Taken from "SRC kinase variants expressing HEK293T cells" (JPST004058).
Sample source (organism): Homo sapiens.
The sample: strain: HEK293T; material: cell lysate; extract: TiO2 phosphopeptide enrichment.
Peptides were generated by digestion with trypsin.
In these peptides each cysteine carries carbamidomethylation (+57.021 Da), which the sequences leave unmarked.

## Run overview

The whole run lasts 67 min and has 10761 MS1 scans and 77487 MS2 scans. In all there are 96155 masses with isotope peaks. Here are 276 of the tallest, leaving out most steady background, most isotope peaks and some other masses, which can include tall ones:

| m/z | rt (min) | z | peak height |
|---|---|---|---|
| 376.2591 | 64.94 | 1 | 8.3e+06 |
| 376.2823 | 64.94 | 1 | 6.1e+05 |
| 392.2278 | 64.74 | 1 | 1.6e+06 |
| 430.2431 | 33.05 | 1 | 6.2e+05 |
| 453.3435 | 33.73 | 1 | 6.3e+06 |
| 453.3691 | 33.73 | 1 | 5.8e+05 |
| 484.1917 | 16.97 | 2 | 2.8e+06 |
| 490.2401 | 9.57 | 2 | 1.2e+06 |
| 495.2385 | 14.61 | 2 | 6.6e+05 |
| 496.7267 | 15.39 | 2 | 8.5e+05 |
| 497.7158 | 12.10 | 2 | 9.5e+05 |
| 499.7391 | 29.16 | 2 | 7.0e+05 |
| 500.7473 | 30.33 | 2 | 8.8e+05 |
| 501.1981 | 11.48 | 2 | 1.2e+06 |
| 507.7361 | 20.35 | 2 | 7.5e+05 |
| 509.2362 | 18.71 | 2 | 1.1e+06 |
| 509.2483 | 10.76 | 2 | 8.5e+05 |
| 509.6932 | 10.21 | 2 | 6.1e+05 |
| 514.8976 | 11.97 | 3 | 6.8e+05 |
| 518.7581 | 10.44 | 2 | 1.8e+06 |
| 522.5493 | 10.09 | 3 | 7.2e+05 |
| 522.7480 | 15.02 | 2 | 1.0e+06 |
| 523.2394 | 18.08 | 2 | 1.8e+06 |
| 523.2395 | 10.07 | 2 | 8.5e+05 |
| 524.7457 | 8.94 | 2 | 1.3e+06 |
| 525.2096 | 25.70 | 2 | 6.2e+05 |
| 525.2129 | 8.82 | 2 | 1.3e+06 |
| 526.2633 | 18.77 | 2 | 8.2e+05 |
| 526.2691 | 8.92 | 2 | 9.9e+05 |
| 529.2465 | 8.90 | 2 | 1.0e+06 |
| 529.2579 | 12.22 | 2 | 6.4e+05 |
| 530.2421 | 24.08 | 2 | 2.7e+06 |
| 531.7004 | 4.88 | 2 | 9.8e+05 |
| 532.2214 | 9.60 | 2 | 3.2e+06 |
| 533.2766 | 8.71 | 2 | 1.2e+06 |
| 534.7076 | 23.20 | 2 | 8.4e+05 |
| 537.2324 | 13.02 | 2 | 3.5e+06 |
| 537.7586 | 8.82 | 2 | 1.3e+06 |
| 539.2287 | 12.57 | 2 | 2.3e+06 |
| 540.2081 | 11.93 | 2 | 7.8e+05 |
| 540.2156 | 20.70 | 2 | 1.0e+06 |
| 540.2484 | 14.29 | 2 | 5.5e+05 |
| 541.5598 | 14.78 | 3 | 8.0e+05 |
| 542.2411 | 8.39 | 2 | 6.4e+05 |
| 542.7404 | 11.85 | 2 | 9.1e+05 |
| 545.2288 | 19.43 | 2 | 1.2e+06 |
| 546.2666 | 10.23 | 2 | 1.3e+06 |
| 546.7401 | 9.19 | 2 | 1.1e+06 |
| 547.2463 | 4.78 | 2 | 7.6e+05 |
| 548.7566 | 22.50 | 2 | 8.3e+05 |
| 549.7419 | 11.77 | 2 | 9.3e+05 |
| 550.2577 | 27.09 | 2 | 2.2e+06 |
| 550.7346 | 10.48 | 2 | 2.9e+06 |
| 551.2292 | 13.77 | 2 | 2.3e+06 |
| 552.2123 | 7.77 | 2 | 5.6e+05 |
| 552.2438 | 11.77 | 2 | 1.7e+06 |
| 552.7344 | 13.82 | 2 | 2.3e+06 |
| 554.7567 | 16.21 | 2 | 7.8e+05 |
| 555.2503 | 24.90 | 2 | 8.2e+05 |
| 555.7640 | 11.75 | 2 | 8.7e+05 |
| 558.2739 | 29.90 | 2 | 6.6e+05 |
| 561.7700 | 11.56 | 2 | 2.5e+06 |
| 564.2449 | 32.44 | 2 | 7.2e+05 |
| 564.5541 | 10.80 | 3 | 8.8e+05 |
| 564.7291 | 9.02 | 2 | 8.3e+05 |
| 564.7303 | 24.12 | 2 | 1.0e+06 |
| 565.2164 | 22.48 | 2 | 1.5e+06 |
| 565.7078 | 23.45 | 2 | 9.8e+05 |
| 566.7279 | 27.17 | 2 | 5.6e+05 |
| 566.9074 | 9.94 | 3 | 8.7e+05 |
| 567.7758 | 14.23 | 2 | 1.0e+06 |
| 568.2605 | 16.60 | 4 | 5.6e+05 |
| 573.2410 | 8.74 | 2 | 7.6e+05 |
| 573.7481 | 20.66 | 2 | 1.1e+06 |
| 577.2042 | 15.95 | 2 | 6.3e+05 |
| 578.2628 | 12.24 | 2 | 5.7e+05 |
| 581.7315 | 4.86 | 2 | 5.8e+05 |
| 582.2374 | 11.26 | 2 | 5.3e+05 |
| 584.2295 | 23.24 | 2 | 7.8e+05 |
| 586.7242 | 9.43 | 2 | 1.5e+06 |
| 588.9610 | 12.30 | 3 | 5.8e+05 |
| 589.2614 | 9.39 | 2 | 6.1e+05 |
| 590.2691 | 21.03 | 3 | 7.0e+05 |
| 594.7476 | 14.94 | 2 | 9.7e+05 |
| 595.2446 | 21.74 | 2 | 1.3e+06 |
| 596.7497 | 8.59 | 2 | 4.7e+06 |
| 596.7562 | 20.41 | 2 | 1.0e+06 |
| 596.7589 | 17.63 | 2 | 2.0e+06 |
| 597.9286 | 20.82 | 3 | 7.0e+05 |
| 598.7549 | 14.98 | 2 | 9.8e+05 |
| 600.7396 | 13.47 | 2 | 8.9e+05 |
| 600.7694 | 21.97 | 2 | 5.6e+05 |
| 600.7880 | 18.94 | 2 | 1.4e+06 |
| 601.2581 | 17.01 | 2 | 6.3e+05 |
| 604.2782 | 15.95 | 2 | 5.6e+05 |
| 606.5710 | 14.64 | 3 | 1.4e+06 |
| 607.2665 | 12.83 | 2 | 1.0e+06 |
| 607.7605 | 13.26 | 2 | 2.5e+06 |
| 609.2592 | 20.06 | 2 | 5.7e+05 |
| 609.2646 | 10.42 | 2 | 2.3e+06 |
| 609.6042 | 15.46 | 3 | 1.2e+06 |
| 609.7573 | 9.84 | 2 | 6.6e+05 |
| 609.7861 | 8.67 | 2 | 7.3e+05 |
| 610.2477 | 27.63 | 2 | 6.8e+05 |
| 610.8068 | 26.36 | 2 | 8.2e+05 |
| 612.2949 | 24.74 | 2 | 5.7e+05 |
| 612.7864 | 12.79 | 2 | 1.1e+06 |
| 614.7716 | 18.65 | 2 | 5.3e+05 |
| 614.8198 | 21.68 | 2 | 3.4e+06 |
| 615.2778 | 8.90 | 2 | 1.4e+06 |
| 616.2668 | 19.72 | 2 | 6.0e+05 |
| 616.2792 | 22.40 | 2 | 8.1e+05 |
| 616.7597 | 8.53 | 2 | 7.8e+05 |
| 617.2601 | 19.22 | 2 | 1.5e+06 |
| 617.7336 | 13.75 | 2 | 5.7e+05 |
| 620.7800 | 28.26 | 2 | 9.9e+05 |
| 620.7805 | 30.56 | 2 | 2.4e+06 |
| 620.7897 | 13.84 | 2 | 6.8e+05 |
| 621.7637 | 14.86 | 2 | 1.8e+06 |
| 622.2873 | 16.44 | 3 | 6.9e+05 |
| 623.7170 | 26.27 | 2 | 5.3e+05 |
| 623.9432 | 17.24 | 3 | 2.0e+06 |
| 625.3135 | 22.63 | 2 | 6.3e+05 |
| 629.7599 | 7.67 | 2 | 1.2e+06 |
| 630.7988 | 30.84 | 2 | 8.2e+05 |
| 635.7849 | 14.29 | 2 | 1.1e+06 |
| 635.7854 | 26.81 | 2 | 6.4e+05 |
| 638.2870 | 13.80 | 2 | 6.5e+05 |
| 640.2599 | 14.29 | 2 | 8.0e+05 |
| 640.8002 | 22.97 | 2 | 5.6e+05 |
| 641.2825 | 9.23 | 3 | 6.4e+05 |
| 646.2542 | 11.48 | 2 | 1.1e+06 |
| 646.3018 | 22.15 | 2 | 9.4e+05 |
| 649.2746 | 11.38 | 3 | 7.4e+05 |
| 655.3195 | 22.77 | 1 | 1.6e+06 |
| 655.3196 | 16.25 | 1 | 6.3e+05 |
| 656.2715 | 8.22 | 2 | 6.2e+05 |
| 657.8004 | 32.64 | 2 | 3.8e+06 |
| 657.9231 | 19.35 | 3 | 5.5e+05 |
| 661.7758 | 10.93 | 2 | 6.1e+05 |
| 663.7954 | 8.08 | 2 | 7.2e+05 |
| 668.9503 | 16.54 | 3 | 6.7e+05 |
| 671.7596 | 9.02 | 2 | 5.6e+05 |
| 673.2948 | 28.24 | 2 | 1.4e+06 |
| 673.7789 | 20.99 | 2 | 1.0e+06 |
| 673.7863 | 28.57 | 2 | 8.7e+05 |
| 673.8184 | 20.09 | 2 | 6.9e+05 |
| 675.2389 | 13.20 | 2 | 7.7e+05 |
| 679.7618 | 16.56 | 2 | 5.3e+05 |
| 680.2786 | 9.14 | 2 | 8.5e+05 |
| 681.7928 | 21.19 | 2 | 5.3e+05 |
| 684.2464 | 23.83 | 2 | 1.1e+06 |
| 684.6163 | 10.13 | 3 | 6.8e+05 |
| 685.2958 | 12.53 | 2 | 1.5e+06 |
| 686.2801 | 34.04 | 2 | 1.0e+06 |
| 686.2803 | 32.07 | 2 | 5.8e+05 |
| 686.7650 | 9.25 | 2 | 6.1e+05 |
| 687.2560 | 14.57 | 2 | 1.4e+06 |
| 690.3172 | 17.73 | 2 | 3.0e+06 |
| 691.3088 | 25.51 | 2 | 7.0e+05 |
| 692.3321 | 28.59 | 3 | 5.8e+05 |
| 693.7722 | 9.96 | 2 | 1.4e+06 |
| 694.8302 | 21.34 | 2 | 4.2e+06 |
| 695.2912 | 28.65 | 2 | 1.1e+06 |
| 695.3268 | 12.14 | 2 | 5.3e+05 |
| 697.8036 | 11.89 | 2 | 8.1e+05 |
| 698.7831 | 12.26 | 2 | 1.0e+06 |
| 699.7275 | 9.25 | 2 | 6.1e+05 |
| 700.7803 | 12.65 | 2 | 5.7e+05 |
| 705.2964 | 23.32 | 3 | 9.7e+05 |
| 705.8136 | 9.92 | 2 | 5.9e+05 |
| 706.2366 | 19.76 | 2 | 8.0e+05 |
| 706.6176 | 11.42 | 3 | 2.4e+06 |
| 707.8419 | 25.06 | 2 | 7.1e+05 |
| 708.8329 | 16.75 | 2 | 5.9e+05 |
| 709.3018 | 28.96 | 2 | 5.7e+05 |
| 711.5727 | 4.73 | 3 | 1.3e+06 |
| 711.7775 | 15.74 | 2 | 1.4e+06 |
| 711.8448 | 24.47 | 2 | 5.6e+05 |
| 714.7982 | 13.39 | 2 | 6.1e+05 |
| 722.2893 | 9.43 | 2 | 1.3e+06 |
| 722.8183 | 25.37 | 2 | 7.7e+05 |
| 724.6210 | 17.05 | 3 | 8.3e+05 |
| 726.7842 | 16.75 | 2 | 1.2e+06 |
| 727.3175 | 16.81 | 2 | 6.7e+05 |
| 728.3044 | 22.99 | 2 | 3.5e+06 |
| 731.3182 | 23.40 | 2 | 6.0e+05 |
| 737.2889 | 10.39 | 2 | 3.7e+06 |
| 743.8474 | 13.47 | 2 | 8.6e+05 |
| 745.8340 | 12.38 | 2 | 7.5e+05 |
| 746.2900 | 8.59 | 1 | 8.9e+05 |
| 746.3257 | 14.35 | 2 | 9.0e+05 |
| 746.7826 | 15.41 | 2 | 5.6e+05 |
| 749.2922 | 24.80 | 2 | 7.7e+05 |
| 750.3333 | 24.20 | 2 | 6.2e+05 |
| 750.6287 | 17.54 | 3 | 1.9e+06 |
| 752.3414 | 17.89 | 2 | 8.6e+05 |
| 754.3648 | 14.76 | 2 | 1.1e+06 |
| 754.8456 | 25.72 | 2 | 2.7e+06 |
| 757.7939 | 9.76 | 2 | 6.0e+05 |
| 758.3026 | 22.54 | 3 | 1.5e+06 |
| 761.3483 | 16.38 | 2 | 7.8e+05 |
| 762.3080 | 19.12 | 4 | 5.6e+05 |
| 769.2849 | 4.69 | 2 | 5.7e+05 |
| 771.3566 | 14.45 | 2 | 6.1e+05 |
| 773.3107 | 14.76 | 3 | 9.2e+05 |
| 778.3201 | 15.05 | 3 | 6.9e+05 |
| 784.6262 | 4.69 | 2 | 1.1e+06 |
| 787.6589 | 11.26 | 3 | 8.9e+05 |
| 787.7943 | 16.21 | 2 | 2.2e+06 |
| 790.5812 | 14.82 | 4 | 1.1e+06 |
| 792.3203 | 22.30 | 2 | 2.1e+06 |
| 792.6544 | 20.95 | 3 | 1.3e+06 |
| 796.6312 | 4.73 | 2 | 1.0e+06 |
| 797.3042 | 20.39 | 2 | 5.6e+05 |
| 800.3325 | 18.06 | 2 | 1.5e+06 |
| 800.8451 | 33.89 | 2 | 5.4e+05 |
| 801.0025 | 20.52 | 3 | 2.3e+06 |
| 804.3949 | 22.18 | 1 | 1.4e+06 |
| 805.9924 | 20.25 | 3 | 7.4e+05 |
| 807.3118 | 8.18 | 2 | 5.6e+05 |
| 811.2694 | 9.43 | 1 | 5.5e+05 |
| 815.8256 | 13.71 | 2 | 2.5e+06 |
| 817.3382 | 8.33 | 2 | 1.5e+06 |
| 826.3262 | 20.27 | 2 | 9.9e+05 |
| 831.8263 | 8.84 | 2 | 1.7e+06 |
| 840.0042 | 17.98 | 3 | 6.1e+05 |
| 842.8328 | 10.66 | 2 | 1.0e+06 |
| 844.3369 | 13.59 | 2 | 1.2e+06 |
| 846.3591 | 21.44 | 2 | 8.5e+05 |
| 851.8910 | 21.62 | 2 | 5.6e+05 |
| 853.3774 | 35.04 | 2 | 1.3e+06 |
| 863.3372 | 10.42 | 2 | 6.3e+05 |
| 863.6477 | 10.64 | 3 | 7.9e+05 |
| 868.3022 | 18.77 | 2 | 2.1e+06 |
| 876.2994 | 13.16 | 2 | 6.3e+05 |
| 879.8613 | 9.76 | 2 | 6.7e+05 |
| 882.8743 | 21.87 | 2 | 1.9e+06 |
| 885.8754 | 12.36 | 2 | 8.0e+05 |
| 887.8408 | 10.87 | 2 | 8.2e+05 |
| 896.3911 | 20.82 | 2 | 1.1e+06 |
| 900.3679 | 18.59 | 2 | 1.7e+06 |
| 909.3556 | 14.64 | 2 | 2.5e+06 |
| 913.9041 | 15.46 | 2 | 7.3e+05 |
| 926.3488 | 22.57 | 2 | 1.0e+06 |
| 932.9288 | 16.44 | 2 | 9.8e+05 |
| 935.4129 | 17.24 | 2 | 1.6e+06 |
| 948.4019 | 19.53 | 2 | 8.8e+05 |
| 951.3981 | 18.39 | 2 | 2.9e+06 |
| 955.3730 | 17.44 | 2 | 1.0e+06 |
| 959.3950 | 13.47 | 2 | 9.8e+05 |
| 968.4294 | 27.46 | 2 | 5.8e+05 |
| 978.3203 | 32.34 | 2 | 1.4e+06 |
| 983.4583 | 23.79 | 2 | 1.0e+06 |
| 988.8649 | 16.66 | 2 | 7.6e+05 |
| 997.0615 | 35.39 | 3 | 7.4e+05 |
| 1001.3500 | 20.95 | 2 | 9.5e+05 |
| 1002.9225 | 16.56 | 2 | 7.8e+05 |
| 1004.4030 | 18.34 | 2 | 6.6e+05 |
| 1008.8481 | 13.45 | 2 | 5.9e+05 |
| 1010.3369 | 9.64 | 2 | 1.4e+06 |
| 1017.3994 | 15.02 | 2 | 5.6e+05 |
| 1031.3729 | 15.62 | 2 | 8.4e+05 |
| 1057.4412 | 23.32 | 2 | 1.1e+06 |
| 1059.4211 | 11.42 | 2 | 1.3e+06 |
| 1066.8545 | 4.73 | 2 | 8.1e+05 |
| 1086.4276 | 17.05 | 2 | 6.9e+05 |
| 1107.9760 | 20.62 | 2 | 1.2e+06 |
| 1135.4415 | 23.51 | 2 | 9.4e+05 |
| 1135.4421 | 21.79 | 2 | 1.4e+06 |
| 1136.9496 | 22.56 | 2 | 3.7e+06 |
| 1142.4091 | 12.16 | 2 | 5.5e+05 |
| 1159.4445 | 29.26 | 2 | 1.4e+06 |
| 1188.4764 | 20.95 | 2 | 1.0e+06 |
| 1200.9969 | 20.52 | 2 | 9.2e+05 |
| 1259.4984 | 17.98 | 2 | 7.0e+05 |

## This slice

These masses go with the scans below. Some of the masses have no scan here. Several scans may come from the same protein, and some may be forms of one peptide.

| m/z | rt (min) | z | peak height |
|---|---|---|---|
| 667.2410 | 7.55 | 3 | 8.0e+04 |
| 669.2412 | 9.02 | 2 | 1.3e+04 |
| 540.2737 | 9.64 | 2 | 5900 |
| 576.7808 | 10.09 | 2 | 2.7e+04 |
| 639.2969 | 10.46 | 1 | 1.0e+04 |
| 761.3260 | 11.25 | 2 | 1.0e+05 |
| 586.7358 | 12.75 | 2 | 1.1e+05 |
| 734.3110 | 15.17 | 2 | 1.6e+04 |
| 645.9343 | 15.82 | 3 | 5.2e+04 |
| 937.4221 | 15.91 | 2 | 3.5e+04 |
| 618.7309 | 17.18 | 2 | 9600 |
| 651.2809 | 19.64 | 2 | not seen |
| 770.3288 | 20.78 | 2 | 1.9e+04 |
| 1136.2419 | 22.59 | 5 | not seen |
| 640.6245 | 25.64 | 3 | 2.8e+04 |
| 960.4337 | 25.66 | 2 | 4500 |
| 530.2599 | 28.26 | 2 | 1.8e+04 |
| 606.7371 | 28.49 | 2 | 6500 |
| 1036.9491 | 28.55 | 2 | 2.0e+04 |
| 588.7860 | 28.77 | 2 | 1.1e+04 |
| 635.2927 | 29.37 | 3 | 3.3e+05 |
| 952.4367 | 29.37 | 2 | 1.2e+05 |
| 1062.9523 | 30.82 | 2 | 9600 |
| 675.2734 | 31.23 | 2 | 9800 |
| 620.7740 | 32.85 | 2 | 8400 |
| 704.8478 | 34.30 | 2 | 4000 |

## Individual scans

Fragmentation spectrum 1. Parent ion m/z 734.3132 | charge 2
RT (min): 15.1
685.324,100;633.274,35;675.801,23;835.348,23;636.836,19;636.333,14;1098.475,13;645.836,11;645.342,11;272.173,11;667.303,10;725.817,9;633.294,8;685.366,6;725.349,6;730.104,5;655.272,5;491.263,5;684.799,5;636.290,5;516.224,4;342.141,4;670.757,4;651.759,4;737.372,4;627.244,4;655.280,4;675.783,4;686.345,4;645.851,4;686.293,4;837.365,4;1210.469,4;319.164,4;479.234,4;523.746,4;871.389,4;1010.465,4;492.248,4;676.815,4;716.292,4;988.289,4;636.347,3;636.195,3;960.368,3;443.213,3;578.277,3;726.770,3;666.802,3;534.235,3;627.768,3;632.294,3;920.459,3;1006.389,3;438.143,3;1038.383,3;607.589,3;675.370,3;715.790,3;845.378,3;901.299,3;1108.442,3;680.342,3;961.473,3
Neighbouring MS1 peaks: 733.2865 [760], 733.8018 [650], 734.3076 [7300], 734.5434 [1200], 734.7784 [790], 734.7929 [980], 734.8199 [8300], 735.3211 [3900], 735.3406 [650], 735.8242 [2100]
Leading candidate: SAGAGS(+79.97)PARPPS(+79.97)PR
Est. probability: 70%
Runners-up: S(+79.97)AGAGSPARPPS(+79.97)PR, 20%
The peaks do not settle the modification site.
Protein: U7 snRNA-associated Sm-like protein LSm11 (LSM11, P83369)
Ion assignments under the best match: 272.173 y2 | 479.234 y8++ | 633.274 y5 | 655.280 y12++ | 685.324 p-H3PO4++ | 737.372 b9-H3PO4 | 835.348 b9 | 1098.475 b12-H3PO4

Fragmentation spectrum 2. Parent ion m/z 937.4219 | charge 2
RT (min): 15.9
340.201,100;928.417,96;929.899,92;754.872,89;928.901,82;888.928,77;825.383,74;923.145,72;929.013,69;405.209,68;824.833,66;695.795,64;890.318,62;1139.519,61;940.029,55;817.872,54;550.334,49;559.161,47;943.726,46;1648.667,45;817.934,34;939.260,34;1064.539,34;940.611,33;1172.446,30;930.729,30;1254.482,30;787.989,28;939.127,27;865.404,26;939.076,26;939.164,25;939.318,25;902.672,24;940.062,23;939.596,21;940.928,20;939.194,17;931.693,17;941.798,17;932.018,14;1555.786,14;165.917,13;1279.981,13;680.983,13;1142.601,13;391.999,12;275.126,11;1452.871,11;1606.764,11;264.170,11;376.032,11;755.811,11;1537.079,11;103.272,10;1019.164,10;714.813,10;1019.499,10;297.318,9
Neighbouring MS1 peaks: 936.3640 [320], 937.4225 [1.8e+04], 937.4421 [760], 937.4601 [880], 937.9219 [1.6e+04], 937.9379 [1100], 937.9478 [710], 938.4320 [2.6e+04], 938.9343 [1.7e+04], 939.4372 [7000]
Leading candidate: KPNPLANSNTSGYSES(+79.97)K
Est. probability: 30%
Runners-up: KPNPLANSNTSGY(+79.97)SESK, 10%; KPNPLANSNTSGYS(+79.97)ESK, 10%; KPNPLANSNTS(+79.97)GYSESK, 5%
The peaks do not settle the modification site.
Protein: E3 ubiquitin-protein ligase TRIP12 (TRIP12, Q14669), if the peptide is right
Ion assignments under the best match: 340.201 b3 | 550.334 b5 | 824.833 y15++ | 928.417 p-H2O++ | 928.901 p-NH3++ | 1648.667 y15

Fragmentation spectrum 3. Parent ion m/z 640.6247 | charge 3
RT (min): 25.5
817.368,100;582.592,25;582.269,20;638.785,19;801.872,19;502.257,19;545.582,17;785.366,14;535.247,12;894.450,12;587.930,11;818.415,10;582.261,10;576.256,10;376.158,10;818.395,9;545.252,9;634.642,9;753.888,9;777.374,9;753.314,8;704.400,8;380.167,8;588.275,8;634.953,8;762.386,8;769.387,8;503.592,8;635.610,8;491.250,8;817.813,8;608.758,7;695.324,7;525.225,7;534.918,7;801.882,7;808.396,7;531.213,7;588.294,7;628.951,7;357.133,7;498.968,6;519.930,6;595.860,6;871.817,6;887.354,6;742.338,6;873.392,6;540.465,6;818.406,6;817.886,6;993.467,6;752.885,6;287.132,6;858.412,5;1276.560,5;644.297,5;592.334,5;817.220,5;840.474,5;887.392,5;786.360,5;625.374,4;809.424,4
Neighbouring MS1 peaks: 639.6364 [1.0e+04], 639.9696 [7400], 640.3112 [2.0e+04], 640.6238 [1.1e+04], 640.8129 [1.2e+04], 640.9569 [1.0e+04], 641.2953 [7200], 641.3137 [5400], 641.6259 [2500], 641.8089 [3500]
Leading candidate: TGQPM(+15.99)INLY(+79.97)TDRETGK
Est. probability: 90%
Protein: RNA-binding protein FUS (FUS, P35637)
Ion assignments: 287.132 b3 | 525.225 y8++ | 531.213 b5 | 545.252 y13+++ | 545.582 y13+++ isotope | 587.930 y14+++ | 634.953 p-NH3+++ | 638.785 y10++ | 644.297 b6 | 695.324 y11++ | 785.366 y13-CH4SO++ | 817.368 y13++ | 887.392 b15++ | 1276.560 y10

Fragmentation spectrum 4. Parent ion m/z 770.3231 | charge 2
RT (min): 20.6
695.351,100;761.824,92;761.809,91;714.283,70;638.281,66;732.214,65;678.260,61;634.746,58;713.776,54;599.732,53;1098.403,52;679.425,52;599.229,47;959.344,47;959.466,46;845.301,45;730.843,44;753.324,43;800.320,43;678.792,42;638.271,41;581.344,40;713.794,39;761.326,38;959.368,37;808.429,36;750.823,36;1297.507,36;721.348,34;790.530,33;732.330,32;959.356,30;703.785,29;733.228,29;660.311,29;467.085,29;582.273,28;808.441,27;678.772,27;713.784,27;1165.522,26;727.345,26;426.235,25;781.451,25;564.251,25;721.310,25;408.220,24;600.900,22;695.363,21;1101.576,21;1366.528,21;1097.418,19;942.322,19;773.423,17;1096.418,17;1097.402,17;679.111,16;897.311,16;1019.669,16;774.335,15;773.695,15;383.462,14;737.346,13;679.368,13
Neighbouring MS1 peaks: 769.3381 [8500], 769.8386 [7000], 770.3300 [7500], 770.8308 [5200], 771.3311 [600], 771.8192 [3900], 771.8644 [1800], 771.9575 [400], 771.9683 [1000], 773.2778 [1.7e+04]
Leading candidate: IASATHNIY(+79.97)AY(+79.97)R
Est. probability: 99%
Protein: Protein IMPACT (IMPACT, Q9P2X3)
Ion assignments: 426.235 b5-H2O | 599.229 y8++ | 599.732 y8++ isotope | 634.746 y9++ | 678.260 y10++ | 695.351 b7 | 713.784 y11++ | 721.348 p-H3PO4++ | 732.214 y4 | 761.326 p-H2O++ | 761.809 p-NH3++ | 808.429 b8 | 845.301 y5 | 942.322 y6-NH3 | 959.344 y6 | 1096.418 y7 | 1097.418 y7 isotope

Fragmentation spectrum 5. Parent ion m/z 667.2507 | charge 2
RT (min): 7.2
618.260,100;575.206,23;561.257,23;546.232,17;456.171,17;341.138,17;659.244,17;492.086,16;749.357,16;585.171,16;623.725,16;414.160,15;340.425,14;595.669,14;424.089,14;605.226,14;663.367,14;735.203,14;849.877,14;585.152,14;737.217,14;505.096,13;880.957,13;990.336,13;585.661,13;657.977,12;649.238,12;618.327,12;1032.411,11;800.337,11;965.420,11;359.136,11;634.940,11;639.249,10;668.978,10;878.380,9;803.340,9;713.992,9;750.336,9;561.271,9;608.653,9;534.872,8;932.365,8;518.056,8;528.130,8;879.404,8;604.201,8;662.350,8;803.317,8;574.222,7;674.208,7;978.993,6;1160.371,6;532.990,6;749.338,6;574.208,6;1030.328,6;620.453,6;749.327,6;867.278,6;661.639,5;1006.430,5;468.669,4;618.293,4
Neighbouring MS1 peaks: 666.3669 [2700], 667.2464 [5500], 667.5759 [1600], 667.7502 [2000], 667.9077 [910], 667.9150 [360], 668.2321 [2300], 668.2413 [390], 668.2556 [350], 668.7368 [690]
Leading candidate: SGS(+79.97)GSESTGAEER
Est. probability: 65%
Runners-up: SGSGS(+79.97)ESTGAEER, 20%; S(+79.97)GSGSESTGAEER, 15%
The peaks do not settle the modification site.
Protein: E3 ubiquitin-protein ligase TRIP12 (TRIP12, Q14669)
Ion assignments under the best match: 546.232 y11-H3PO4++ | 561.257 y5 | 574.208 b7-H3PO4 | 585.152 b6 | 618.260 p-H3PO4++ | 623.725 y12++ | 749.338 y7 | 803.317 b10-H3PO4 | 878.380 y8 | 932.365 b11-H3PO4 | 965.420 y9 | 1030.328 b11

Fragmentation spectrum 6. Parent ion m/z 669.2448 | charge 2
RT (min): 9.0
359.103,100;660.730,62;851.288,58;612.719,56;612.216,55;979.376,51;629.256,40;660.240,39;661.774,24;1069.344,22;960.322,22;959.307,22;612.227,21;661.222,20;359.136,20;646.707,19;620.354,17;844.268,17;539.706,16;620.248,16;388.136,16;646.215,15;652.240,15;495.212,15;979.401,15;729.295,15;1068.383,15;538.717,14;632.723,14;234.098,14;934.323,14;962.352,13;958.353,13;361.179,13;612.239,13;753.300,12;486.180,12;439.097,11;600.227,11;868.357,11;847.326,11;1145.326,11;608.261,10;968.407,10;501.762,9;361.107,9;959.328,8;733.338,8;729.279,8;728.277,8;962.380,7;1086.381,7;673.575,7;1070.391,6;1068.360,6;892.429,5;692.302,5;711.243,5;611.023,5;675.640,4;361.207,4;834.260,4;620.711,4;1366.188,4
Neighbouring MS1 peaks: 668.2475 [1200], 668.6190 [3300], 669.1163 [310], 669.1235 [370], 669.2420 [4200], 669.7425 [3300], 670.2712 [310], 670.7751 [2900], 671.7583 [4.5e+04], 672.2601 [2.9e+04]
Leading candidate: GGHQNNY(+79.97)KPY(+79.97)
Est. probability: 90%
Protein: Isoform 3 of Heterogeneous nuclear ribonucleoprotein A/B (HNRNPAB, Q99729-3) (or a close relative)
Ion assignments: 234.098 b3-H2O | 359.103 y2 | 486.180 int. NY(+79.97)K | 538.717 b9++ | 608.261 b6 | 612.216 y8++ | 612.719 y8++ isotope | 620.248 p-H3PO4++ | 660.240 p-H2O++ | 660.730 p-NH3++ | 834.260 b7-NH3 | 844.268 y5 | 851.288 b7 | 962.352 b8-NH3 | 979.376 b8 | 1069.344 y7-NH3 | 1086.381 y7

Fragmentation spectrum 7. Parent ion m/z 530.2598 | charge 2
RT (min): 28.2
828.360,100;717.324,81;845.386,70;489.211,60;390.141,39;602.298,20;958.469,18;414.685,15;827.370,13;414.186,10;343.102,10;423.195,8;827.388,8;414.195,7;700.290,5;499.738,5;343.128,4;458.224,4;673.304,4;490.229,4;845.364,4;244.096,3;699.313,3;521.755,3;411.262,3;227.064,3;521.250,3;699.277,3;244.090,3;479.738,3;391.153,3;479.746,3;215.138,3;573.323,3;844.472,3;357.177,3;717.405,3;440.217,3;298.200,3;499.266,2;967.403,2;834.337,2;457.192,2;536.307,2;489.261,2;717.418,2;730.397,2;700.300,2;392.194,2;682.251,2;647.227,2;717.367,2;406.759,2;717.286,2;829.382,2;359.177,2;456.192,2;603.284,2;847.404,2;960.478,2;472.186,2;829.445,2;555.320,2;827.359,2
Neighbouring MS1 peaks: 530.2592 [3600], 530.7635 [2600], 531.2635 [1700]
Leading candidate: TLQDIVY(+79.97)K
Est. probability: 99%
Protein: Polycomb complex protein BMI-1 (BMI1, P35226) (or a close relative)
Ion assignments: 215.138 b2 | 357.177 int. LQD | 390.141 y2 | 414.186 y6-H2O++ | 414.685 y6-NH3++ | 423.195 y6++ | 440.217 b4-H2O | 456.192 int. IVY(+79.97) | 458.224 b4 | 472.186 y3-NH3 | 479.738 y7++ | 489.211 y3 | 521.250 p-H2O++ | 521.755 p-NH3++ | 602.298 y4 | 699.313 y5-H2O | 700.300 y5-NH3 | 717.324 y5 | 827.370 y6-H2O | 828.360 y6-NH3 | 845.386 y6 | 958.469 y7

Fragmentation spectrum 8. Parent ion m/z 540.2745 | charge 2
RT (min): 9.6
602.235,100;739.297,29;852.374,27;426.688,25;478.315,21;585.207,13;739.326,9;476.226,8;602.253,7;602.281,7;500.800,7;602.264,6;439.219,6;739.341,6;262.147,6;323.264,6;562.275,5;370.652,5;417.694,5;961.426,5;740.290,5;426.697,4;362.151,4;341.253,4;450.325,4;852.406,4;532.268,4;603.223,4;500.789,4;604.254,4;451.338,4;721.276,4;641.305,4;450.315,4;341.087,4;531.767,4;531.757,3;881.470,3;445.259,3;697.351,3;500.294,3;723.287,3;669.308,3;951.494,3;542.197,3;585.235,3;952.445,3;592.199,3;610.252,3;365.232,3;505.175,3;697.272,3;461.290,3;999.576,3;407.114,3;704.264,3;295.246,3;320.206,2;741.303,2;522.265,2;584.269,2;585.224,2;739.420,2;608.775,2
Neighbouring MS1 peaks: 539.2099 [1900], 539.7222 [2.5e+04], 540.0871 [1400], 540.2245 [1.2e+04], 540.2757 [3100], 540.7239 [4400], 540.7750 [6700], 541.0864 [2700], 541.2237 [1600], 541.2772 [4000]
Leading candidate: KVIHPY(+79.97)SR
Est. probability: 99%
Protein: Translation machinery-associated protein 16 (TMA16, Q96EY4)
Ion assignments: 262.147 y2 | 341.087 int. PY(+79.97) | 341.253 b3 | 417.694 y6-H2O++ | 426.688 y6++ | 450.315 a4 | 461.290 b4-NH3 | 476.226 y7++ | 478.315 b4 | 505.175 y3 | 531.757 p-NH3++ | 585.207 y4-NH3 | 602.235 y4 | 721.276 y5-H2O | 739.297 y5 | 852.374 y6

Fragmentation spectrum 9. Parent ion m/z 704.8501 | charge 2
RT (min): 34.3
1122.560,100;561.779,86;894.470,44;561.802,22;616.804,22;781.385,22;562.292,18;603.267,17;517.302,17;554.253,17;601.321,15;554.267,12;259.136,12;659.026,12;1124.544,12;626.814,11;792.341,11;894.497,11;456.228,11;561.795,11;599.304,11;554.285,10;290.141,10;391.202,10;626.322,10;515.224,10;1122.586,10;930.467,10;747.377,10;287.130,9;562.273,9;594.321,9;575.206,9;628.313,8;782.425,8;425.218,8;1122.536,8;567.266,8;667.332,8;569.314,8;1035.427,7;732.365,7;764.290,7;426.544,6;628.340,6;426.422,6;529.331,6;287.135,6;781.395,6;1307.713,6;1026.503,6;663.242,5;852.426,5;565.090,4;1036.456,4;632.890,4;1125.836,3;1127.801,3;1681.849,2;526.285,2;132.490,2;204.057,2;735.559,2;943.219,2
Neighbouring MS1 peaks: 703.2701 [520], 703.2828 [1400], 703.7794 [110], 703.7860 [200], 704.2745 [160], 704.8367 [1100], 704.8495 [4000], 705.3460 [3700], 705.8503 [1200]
Leading candidate: TGQPMINLYTDR
Est. probability: 99%
Protein: RNA-binding protein FUS (FUS, P35637)
Ion assignments: 259.136 a3 | 287.135 b3 | 290.141 y2 | 391.202 y6++ | 456.228 int. PMIN | 515.224 b5 | 554.253 y4 | 561.779 y9++ | 569.314 int. PMINL | 616.804 y10-H2O++ | 628.313 b6 | 667.332 y5 | 781.385 y6 | 894.470 y7 | 1122.560 y9

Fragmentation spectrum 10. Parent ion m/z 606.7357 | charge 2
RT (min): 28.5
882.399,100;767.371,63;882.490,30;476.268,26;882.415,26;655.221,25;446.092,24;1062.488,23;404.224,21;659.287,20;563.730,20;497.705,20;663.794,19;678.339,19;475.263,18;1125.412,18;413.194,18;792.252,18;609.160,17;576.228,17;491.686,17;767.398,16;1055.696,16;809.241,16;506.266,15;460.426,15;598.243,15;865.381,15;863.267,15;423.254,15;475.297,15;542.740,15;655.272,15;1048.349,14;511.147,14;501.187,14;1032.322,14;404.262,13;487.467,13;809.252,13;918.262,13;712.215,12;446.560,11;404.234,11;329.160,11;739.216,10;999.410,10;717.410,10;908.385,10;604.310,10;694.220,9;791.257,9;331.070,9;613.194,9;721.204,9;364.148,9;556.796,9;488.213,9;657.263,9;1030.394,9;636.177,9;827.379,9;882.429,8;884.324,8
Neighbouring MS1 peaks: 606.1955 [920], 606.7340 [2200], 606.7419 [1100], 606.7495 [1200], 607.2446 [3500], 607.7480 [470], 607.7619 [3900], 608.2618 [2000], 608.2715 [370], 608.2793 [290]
Leading candidate: SY(+79.97)DYEAWAK
Est. probability: 98%
Protein: RNA polymerase II-associated protein 3 (RPAP3, Q9H6T3)
Ion assignments: 329.160 int. AWA | 331.070 b2 | 364.148 int. YEA | 404.224 y3 | 446.092 b3 | 475.263 y4 | 604.310 y5 | 609.160 b4 | 767.371 y6 | 809.241 b6 | 865.381 y7-NH3 | 882.399 y7 | 1048.349 b8-H2O | 1125.412 y8

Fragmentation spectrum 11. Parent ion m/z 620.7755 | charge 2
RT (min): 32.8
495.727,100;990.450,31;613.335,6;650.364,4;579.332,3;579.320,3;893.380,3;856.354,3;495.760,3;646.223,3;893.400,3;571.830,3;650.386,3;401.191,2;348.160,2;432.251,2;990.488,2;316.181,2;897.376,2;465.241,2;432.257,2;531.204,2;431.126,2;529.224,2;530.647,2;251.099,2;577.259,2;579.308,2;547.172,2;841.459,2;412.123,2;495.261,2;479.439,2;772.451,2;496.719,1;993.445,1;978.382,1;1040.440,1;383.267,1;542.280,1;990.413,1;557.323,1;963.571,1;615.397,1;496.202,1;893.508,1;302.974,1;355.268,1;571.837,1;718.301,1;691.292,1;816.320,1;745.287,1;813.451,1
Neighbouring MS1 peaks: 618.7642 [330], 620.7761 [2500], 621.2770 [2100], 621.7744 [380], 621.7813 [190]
Leading candidate: SYPY(+79.97)AFSVAR
Est. probability: 99%
Protein: BCL-6 corepressor-like protein 1 (BCORL1, Q5H9F3)
Ion assignments: 251.099 b2 | 348.160 b3 | 432.257 y4 | 495.727 y8++ | 577.259 y9++ | 579.320 y5 | 650.364 y6 | 893.400 y7 | 990.450 y8

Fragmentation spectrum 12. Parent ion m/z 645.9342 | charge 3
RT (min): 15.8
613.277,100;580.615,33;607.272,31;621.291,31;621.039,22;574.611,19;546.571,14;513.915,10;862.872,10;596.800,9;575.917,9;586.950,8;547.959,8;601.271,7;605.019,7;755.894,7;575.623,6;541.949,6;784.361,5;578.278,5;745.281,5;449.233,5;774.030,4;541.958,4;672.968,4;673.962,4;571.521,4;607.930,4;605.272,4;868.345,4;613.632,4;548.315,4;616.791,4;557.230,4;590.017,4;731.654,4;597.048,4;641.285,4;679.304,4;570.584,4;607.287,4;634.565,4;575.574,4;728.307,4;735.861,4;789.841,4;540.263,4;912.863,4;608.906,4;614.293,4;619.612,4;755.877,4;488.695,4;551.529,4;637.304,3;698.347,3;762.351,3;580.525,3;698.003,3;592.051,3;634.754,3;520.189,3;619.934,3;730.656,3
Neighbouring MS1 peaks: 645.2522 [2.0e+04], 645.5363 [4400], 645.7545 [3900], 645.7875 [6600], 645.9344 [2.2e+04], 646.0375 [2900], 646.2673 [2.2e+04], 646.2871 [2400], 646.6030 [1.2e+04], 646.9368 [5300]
Leading candidate: LSS(+79.97)LRAS(+79.97)TSKS(+79.97)ESSQK
Est. probability: 20%
Runners-up: LSS(+79.97)LRASTS(+79.97)KS(+79.97)ESSQK, 15%; LSS(+79.97)LRAST(+79.97)SKS(+79.97)ESSQK, 10%; LS(+79.97)SLRAS(+79.97)TSKS(+79.97)ESSQK, 5%
The peaks do not settle the modification site.
Protein: Small ribosomal subunit protein eS6 (RPS6, P62753), if the peptide is right
Ion assignments under the best match: 449.233 y4 | 488.695 b8++ | 578.278 y5 | 613.277 p-H3PO4+++ | 637.304 b5 | 679.304 y12-H3PO4++ | 728.307 y12++ | 735.861 y13-H3PO4++ | 745.281 y6 | 862.872 y15-H3PO4++ | 868.345 y14++

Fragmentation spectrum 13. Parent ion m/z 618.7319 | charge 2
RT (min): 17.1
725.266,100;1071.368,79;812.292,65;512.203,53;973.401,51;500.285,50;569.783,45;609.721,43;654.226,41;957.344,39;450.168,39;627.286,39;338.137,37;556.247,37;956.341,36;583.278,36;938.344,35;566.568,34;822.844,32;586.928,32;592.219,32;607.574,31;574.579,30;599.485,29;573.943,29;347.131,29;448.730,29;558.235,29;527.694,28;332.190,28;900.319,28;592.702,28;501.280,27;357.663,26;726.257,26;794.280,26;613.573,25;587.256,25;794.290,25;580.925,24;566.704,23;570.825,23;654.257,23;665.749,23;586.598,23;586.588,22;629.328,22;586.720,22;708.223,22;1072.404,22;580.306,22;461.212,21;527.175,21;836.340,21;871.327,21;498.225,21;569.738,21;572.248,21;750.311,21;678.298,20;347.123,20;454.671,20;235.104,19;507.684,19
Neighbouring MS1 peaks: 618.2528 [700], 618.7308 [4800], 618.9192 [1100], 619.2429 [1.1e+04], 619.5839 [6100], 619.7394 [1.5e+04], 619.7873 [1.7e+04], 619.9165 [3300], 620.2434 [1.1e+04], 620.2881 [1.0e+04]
Leading candidate: RNSS(+79.97)EASSGDF
Est. probability: 60%
Runners-up: RNS(+79.97)SEASSGDF, 40%
The peaks do not settle the modification site.
Protein: Jupiter microtubule associated homolog 1 (JPT1, Q9UK76)
Ion assignments under the best match: 338.137 y3 | 347.123 int. SSGD | 357.663 b7-H3PO4++ | 450.168 b8++ | 512.203 y5 | 527.175 b10-H2O++ | 556.247 b5-H3PO4 | 569.738 p-H3PO4++ | 609.721 p-H2O++ | 627.286 b6-H3PO4 | 654.226 b5 | 708.223 b6-NH3 | 725.266 b6 | 794.280 b7-H2O | 812.292 b7 | 938.344 b9-H2O | 956.341 b9 | 957.344 b9 isotope | 973.401 b10-H3PO4 | 1071.368 b10

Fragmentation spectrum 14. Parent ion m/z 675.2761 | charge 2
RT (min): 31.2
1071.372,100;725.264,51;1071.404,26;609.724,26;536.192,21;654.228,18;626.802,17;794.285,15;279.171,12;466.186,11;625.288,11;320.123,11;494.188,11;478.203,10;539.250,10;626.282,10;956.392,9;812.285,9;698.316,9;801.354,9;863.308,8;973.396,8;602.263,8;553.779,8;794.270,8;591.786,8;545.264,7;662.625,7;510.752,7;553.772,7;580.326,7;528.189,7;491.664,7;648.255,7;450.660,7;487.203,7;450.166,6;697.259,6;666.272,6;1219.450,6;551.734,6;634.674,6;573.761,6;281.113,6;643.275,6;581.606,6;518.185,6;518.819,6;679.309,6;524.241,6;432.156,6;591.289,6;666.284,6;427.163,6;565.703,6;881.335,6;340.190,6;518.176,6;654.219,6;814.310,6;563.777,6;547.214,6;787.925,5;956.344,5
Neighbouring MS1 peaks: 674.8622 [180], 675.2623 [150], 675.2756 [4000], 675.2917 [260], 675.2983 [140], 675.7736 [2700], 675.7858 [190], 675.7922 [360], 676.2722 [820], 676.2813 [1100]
Leading candidate: RNS(+79.97)SEASSGDFL
Est. probability: 50%
Runners-up: RNSS(+79.97)EASSGDFL, 50%
The peaks do not settle the modification site.
Protein: Jupiter microtubule associated homolog 1 (JPT1, Q9UK76)
Ion assignments under the best match: 279.171 y2 | 320.123 int. GDF | 450.166 b8++ | 487.203 b10-H3PO4++ | 536.192 b10++ | 609.724 b11++ | 625.288 y6 | 626.282 p-H3PO4++ | 654.228 b5 | 666.272 p-H2O++ | 725.264 b6 | 794.285 b7-H2O | 801.354 b8-H3PO4 | 812.285 b7 | 956.344 b9 | 973.396 b10-H3PO4 | 1071.372 b10

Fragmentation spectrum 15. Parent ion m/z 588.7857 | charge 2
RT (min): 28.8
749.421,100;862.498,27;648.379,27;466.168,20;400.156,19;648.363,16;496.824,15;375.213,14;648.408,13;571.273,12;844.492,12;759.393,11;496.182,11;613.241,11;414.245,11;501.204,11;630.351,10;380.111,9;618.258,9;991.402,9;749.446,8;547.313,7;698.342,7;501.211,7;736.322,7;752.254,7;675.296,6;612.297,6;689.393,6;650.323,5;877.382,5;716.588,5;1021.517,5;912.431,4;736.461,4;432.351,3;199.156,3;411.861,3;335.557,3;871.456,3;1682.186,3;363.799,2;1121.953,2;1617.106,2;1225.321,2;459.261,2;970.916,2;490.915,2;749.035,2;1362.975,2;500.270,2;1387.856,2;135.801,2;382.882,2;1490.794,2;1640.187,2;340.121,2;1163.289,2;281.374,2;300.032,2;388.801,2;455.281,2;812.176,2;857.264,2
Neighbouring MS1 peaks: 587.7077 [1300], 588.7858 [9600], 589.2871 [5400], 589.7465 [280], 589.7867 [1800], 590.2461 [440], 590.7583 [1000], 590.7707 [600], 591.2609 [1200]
Leading candidate: Y(+79.97)ALTTTLSAR
Est. probability: 90%
Protein: MYG1 exonuclease (MYG1, Q9HB07)
Ion assignments: 375.213 y7++ | 400.156 a3 | 547.313 y5 | 630.351 y6-H2O | 648.363 y6 | 749.421 y7 | 844.492 y8-H2O | 862.498 y8

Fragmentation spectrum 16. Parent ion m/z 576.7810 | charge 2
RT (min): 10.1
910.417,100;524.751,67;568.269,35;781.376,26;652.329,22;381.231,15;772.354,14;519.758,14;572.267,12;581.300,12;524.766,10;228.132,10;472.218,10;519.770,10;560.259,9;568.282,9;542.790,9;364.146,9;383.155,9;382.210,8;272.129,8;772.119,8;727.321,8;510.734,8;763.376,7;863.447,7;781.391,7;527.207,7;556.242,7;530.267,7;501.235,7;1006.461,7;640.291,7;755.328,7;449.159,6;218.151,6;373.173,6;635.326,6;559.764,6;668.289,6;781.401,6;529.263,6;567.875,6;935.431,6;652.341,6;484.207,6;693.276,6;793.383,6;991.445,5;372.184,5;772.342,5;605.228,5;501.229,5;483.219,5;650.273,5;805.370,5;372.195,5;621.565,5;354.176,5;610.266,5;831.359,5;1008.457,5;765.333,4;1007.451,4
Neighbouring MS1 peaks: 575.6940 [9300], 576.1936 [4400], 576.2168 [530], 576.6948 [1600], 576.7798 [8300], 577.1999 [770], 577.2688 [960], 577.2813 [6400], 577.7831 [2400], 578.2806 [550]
Leading candidate: NKEEAAEYAK
Est. probability: 99%
Protein: Small ribosomal subunit protein eS6 (RPS6, P62753)
Ion assignments: 218.151 y2 | 354.176 b3-H2O | 372.184 b3 | 483.219 b4-H2O | 484.207 b4-NH3 | 501.229 b4 | 519.758 y9++ | 568.269 p-NH3++ | 572.267 b5 | 581.300 y5 | 652.329 y6 | 755.328 b7-NH3 | 763.376 y7-H2O | 772.342 b7 | 781.376 y7 | 910.417 y8 | 1006.461 b9

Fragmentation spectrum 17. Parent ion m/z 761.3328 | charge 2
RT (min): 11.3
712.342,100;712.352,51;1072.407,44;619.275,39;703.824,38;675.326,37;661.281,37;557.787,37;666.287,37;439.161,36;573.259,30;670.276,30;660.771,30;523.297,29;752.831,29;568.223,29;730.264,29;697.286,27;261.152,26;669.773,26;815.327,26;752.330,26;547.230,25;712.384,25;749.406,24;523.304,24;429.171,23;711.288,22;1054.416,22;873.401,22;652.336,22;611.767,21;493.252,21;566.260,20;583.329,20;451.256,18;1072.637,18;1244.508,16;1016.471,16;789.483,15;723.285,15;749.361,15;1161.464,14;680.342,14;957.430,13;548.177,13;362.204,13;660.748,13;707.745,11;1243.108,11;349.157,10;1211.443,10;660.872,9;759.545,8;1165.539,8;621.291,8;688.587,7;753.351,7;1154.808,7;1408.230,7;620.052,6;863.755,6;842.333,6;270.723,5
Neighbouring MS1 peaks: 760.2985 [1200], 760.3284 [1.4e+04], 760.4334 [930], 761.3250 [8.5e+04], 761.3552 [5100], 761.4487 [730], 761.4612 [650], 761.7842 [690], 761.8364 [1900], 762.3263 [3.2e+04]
Leading candidate: ALQHTES(+79.97)PSETNK
Est. probability: 98%
Protein: E3 ubiquitin-protein ligase TRIP12 (TRIP12, Q14669)
Ion assignments: 261.152 y2 | 362.204 y3 | 652.336 a6 | 660.748 y11-NH3++ | 675.326 y6 | 680.342 b6 | 712.342 p-H3PO4++ | 749.361 b7-H3PO4 | 752.330 p-H2O++ | 752.831 p-NH3++ | 842.333 y7 | 873.401 y8-H3PO4 | 1054.416 y9-H2O | 1072.407 y9 | 1244.508 b11-NH3

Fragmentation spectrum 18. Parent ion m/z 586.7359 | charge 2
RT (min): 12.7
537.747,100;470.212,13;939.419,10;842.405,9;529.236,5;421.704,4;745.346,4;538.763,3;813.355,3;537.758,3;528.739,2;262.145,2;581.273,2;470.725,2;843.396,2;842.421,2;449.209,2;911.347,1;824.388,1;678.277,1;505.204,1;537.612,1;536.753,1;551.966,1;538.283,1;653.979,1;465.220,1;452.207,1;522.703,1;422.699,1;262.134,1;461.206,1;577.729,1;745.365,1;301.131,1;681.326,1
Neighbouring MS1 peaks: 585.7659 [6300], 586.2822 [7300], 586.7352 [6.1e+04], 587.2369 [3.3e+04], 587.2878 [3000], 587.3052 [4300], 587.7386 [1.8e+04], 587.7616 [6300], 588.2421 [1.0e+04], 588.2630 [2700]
Leading candidate: YS(+79.97)PPRDDDK
Est. probability: 98%
Protein: E3 ubiquitin-protein ligase TRIP12 (TRIP12, Q14669)
Ion assignments: 421.704 y7++ | 505.204 y8++ | 537.747 p-H3PO4++ | 577.729 p-H2O++ | 581.273 int. PPRDD | 745.346 y6 | 813.355 b7-H3PO4 | 824.388 y7-H2O | 842.405 y7 | 911.347 b7

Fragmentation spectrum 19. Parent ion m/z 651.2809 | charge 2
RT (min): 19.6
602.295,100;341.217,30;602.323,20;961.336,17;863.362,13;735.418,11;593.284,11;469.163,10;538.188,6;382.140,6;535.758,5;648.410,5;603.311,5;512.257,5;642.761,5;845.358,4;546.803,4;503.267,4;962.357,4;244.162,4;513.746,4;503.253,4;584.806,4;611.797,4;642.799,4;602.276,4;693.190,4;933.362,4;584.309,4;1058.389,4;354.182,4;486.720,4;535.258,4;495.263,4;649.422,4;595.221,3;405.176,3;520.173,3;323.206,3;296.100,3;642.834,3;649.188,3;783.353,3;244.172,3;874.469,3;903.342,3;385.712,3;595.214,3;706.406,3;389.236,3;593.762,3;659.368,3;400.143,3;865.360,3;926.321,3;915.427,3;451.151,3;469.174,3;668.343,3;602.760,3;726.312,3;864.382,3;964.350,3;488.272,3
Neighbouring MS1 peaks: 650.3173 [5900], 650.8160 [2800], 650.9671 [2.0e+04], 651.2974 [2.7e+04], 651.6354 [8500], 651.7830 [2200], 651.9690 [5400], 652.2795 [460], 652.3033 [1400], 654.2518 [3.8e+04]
Leading candidate: (-17.03)-QSNSS(+79.97)SGLHPPK
Est. probability: 60%
Runners-up: (-17.03)-QSNS(+79.97)SSGLHPPK, 25%; (-17.03)-QS(+79.97)NSSSGLHPPK, 10%
The peaks do not settle the modification site.
Protein: DmX-like protein 1 (DMXL1, Q9Y485)
Ion assignments under the best match: 244.162 y2 | 323.206 y3-H2O | 341.217 y3 | 400.143 b4 | 469.163 b5-H3PO4 | 503.253 y10-H3PO4++ | 602.295 p-H3PO4++ | 642.761 p-NH3++ | 693.190 b7-H2O | 735.418 y7 | 863.362 b9-H3PO4 | 961.336 b9 | 1058.389 b10

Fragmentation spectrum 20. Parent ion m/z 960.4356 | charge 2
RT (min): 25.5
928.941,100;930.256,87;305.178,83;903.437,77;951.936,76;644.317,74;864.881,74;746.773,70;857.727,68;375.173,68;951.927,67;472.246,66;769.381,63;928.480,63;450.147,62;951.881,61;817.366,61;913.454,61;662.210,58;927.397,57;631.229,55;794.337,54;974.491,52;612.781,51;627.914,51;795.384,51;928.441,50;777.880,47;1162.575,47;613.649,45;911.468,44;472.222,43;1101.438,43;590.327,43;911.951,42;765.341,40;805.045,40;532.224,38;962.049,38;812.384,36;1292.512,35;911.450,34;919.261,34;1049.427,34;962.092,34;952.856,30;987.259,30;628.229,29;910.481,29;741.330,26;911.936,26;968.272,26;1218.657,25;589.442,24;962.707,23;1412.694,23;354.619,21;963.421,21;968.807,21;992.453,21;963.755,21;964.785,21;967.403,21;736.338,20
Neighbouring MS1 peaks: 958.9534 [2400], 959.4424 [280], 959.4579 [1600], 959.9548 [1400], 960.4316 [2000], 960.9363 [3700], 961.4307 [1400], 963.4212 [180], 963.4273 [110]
Leading candidate: TGQPM(+15.99)INLY(+79.97)TDRETGK
Est. probability: 75%
Runners-up: TGQPM(+15.99)INLYT(+79.97)DRETGK, 15%
The peaks do not settle the modification site.
Protein: RNA-binding protein FUS (FUS, P35637)
Ion assignments under the best match: 305.178 y3 | 590.327 y5 | 644.317 b6 | 741.330 b7-NH3 | 817.366 y13++ | 911.450 p-H3PO4++ | 911.951 p-H3PO4++ isotope | 951.927 p-NH3++ | 1049.427 y8

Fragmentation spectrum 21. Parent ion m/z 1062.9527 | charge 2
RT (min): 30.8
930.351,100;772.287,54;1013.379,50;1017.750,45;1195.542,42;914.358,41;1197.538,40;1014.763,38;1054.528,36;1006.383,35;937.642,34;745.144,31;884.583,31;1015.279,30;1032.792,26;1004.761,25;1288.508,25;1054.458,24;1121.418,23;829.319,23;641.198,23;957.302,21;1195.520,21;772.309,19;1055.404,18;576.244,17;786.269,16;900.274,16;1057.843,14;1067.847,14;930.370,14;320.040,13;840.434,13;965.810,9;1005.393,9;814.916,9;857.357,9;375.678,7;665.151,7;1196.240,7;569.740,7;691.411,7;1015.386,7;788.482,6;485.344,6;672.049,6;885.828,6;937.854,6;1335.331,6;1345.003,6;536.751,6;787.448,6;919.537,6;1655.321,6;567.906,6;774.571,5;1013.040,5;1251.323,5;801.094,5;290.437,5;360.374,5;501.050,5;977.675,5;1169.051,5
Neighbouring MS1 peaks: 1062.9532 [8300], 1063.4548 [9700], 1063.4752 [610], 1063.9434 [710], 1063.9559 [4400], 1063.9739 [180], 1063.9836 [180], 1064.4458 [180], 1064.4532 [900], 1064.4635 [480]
Leading candidate: ASEQIY(+79.97)GTPSSSPYECLR
Est. probability: 60%
Protein: Dynactin subunit 1 (DCTN1, Q14203), if the peptide is right
Ion assignments: 772.287 b6 | 829.319 b7 | 930.351 b8 | 1054.458 p-NH3++ | 1195.542 y10 | 1288.508 b12

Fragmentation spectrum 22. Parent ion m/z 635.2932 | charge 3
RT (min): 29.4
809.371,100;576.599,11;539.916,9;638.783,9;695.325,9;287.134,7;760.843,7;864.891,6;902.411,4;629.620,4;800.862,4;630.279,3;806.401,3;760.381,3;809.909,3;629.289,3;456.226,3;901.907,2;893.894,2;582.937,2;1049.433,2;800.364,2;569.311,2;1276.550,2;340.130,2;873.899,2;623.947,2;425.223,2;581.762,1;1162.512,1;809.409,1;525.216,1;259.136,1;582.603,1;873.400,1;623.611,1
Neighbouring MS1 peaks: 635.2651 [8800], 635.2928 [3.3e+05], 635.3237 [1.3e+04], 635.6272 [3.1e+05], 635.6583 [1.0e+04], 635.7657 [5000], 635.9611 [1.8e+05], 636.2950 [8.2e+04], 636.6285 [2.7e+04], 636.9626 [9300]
Against scan 3, the neutral mass is about 15.99 Da lighter. Recurring here: scan 3's b3, y8++, y10, y10++ and y11++. Moved by the same mass, divided by the ion's charge: scan 3's y13++ to 809.371, y13+++ to 539.916, y14+++ to 582.603.
Leading candidate: TGQPMINLY(+79.97)TDRETGK
Est. probability: 99%
Protein: RNA-binding protein FUS (FUS, P35637)
Ion assignments: 259.136 a3 | 287.134 b3 | 456.226 int. PMIN | 525.216 y8++ | 539.916 y13+++ | 569.311 int. PMINL | 581.762 y9++ | 582.603 y14+++ | 582.937 y14+++ isotope | 629.289 p-H2O+++ | 629.620 p-NH3+++ | 638.783 y10++ | 695.325 y11++ | 760.843 y12++ | 800.364 y13-H2O++ | 800.862 y13-NH3++ | 806.401 y7 | 809.371 y13++ | 864.891 y14-NH3++ | 873.400 y14++ | 873.899 y14++ isotope | 901.907 y15++ | 902.411 y15++ isotope | 1049.433 y8 | 1162.512 y9 | 1276.550 y10

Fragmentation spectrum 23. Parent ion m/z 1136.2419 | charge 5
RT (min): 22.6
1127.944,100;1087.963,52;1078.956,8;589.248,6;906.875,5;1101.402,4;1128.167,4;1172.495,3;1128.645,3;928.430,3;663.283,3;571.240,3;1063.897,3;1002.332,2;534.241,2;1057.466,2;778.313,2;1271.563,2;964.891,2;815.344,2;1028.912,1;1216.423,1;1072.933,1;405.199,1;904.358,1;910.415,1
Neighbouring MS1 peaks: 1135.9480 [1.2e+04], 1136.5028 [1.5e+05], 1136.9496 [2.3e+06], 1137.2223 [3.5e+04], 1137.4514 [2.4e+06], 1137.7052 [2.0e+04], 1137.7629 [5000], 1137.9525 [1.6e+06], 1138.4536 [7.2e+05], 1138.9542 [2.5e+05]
Leading candidate: no confident match

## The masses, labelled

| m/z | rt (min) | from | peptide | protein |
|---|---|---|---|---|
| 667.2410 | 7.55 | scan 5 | SGS(+79.97)GSESTGAEER (site uncertain) | TRIP12 |
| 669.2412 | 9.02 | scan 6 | GGHQNNY(+79.97)KPY(+79.97) | HNRNPAB (or a close relative) |
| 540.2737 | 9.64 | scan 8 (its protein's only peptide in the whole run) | KVIHPY(+79.97)SR | TMA16 (rests on one peptide) |
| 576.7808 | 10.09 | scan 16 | NKEEAAEYAK | RPS6 |
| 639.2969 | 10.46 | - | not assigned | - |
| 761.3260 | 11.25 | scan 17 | ALQHTES(+79.97)PSETNK | TRIP12 |
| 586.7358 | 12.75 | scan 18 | YS(+79.97)PPRDDDK | TRIP12 |
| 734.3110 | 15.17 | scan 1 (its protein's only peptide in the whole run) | SAGAGS(+79.97)PARPPS(+79.97)PR (site uncertain) | LSM11 (rests on one peptide) |
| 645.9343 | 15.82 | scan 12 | LSS(+79.97)LRAS(+79.97)TSKS(+79.97)ESSQK (only a guess) | RPS6, if the peptide is right |
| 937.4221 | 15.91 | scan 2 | KPNPLANSNTSGYSES(+79.97)K (only a guess) | TRIP12, if the peptide is right |
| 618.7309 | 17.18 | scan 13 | RNSS(+79.97)EASSGDF (site uncertain) | JPT1 |
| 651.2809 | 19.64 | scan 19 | (-17.03)-QSNSS(+79.97)SGLHPPK (site uncertain) | DMXL1 |
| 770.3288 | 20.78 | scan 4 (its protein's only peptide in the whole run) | IASATHNIY(+79.97)AY(+79.97)R | IMPACT (rests on one peptide) |
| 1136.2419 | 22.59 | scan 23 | not assigned | - |
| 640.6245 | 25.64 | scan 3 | TGQPM(+15.99)INLY(+79.97)TDRETGK | FUS |
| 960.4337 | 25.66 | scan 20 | TGQPM(+15.99)INLY(+79.97)TDRETGK (site uncertain) | FUS |
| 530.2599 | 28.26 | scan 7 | TLQDIVY(+79.97)K | BMI1 (or a close relative) |
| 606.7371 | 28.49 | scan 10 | SY(+79.97)DYEAWAK | RPAP3 |
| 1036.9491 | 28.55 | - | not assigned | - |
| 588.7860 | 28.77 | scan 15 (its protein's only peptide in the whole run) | Y(+79.97)ALTTTLSAR | MYG1 (rests on one peptide) |
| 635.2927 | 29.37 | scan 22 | TGQPMINLY(+79.97)TDRETGK | FUS |
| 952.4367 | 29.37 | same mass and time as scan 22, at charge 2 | TGQPMINLY(+79.97)TDRETGK | FUS |
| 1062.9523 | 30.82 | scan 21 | ASEQIY(+79.97)GTPSSSPYECLR (uncertain) | DCTN1, if the peptide is right |
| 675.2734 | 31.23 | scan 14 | RNS(+79.97)SEASSGDFL (site uncertain) | JPT1 |
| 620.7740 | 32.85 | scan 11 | SYPY(+79.97)AFSVAR | BCORL1 |
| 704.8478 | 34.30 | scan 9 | TGQPMINLYTDR | FUS |

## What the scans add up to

- Scans 3, 9, 20 and 22: 2 peptides of RNA-binding protein FUS (FUS, P35637). These scans cover residues 317-332 of its 526 residues.
- Scans 5, 17 and 18: 3 peptides of E3 ubiquitin-protein ligase TRIP12 (TRIP12, Q14669). These scans cover residues 94-106, 159-171 and 1015-1023 of its 1992 residues. Scan 2 may belong here too.
- Scans 13 and 14: 2 peptides of Jupiter microtubule associated homolog 1 (JPT1, Q9UK76). These scans cover residues 85-96 of its 154 residues.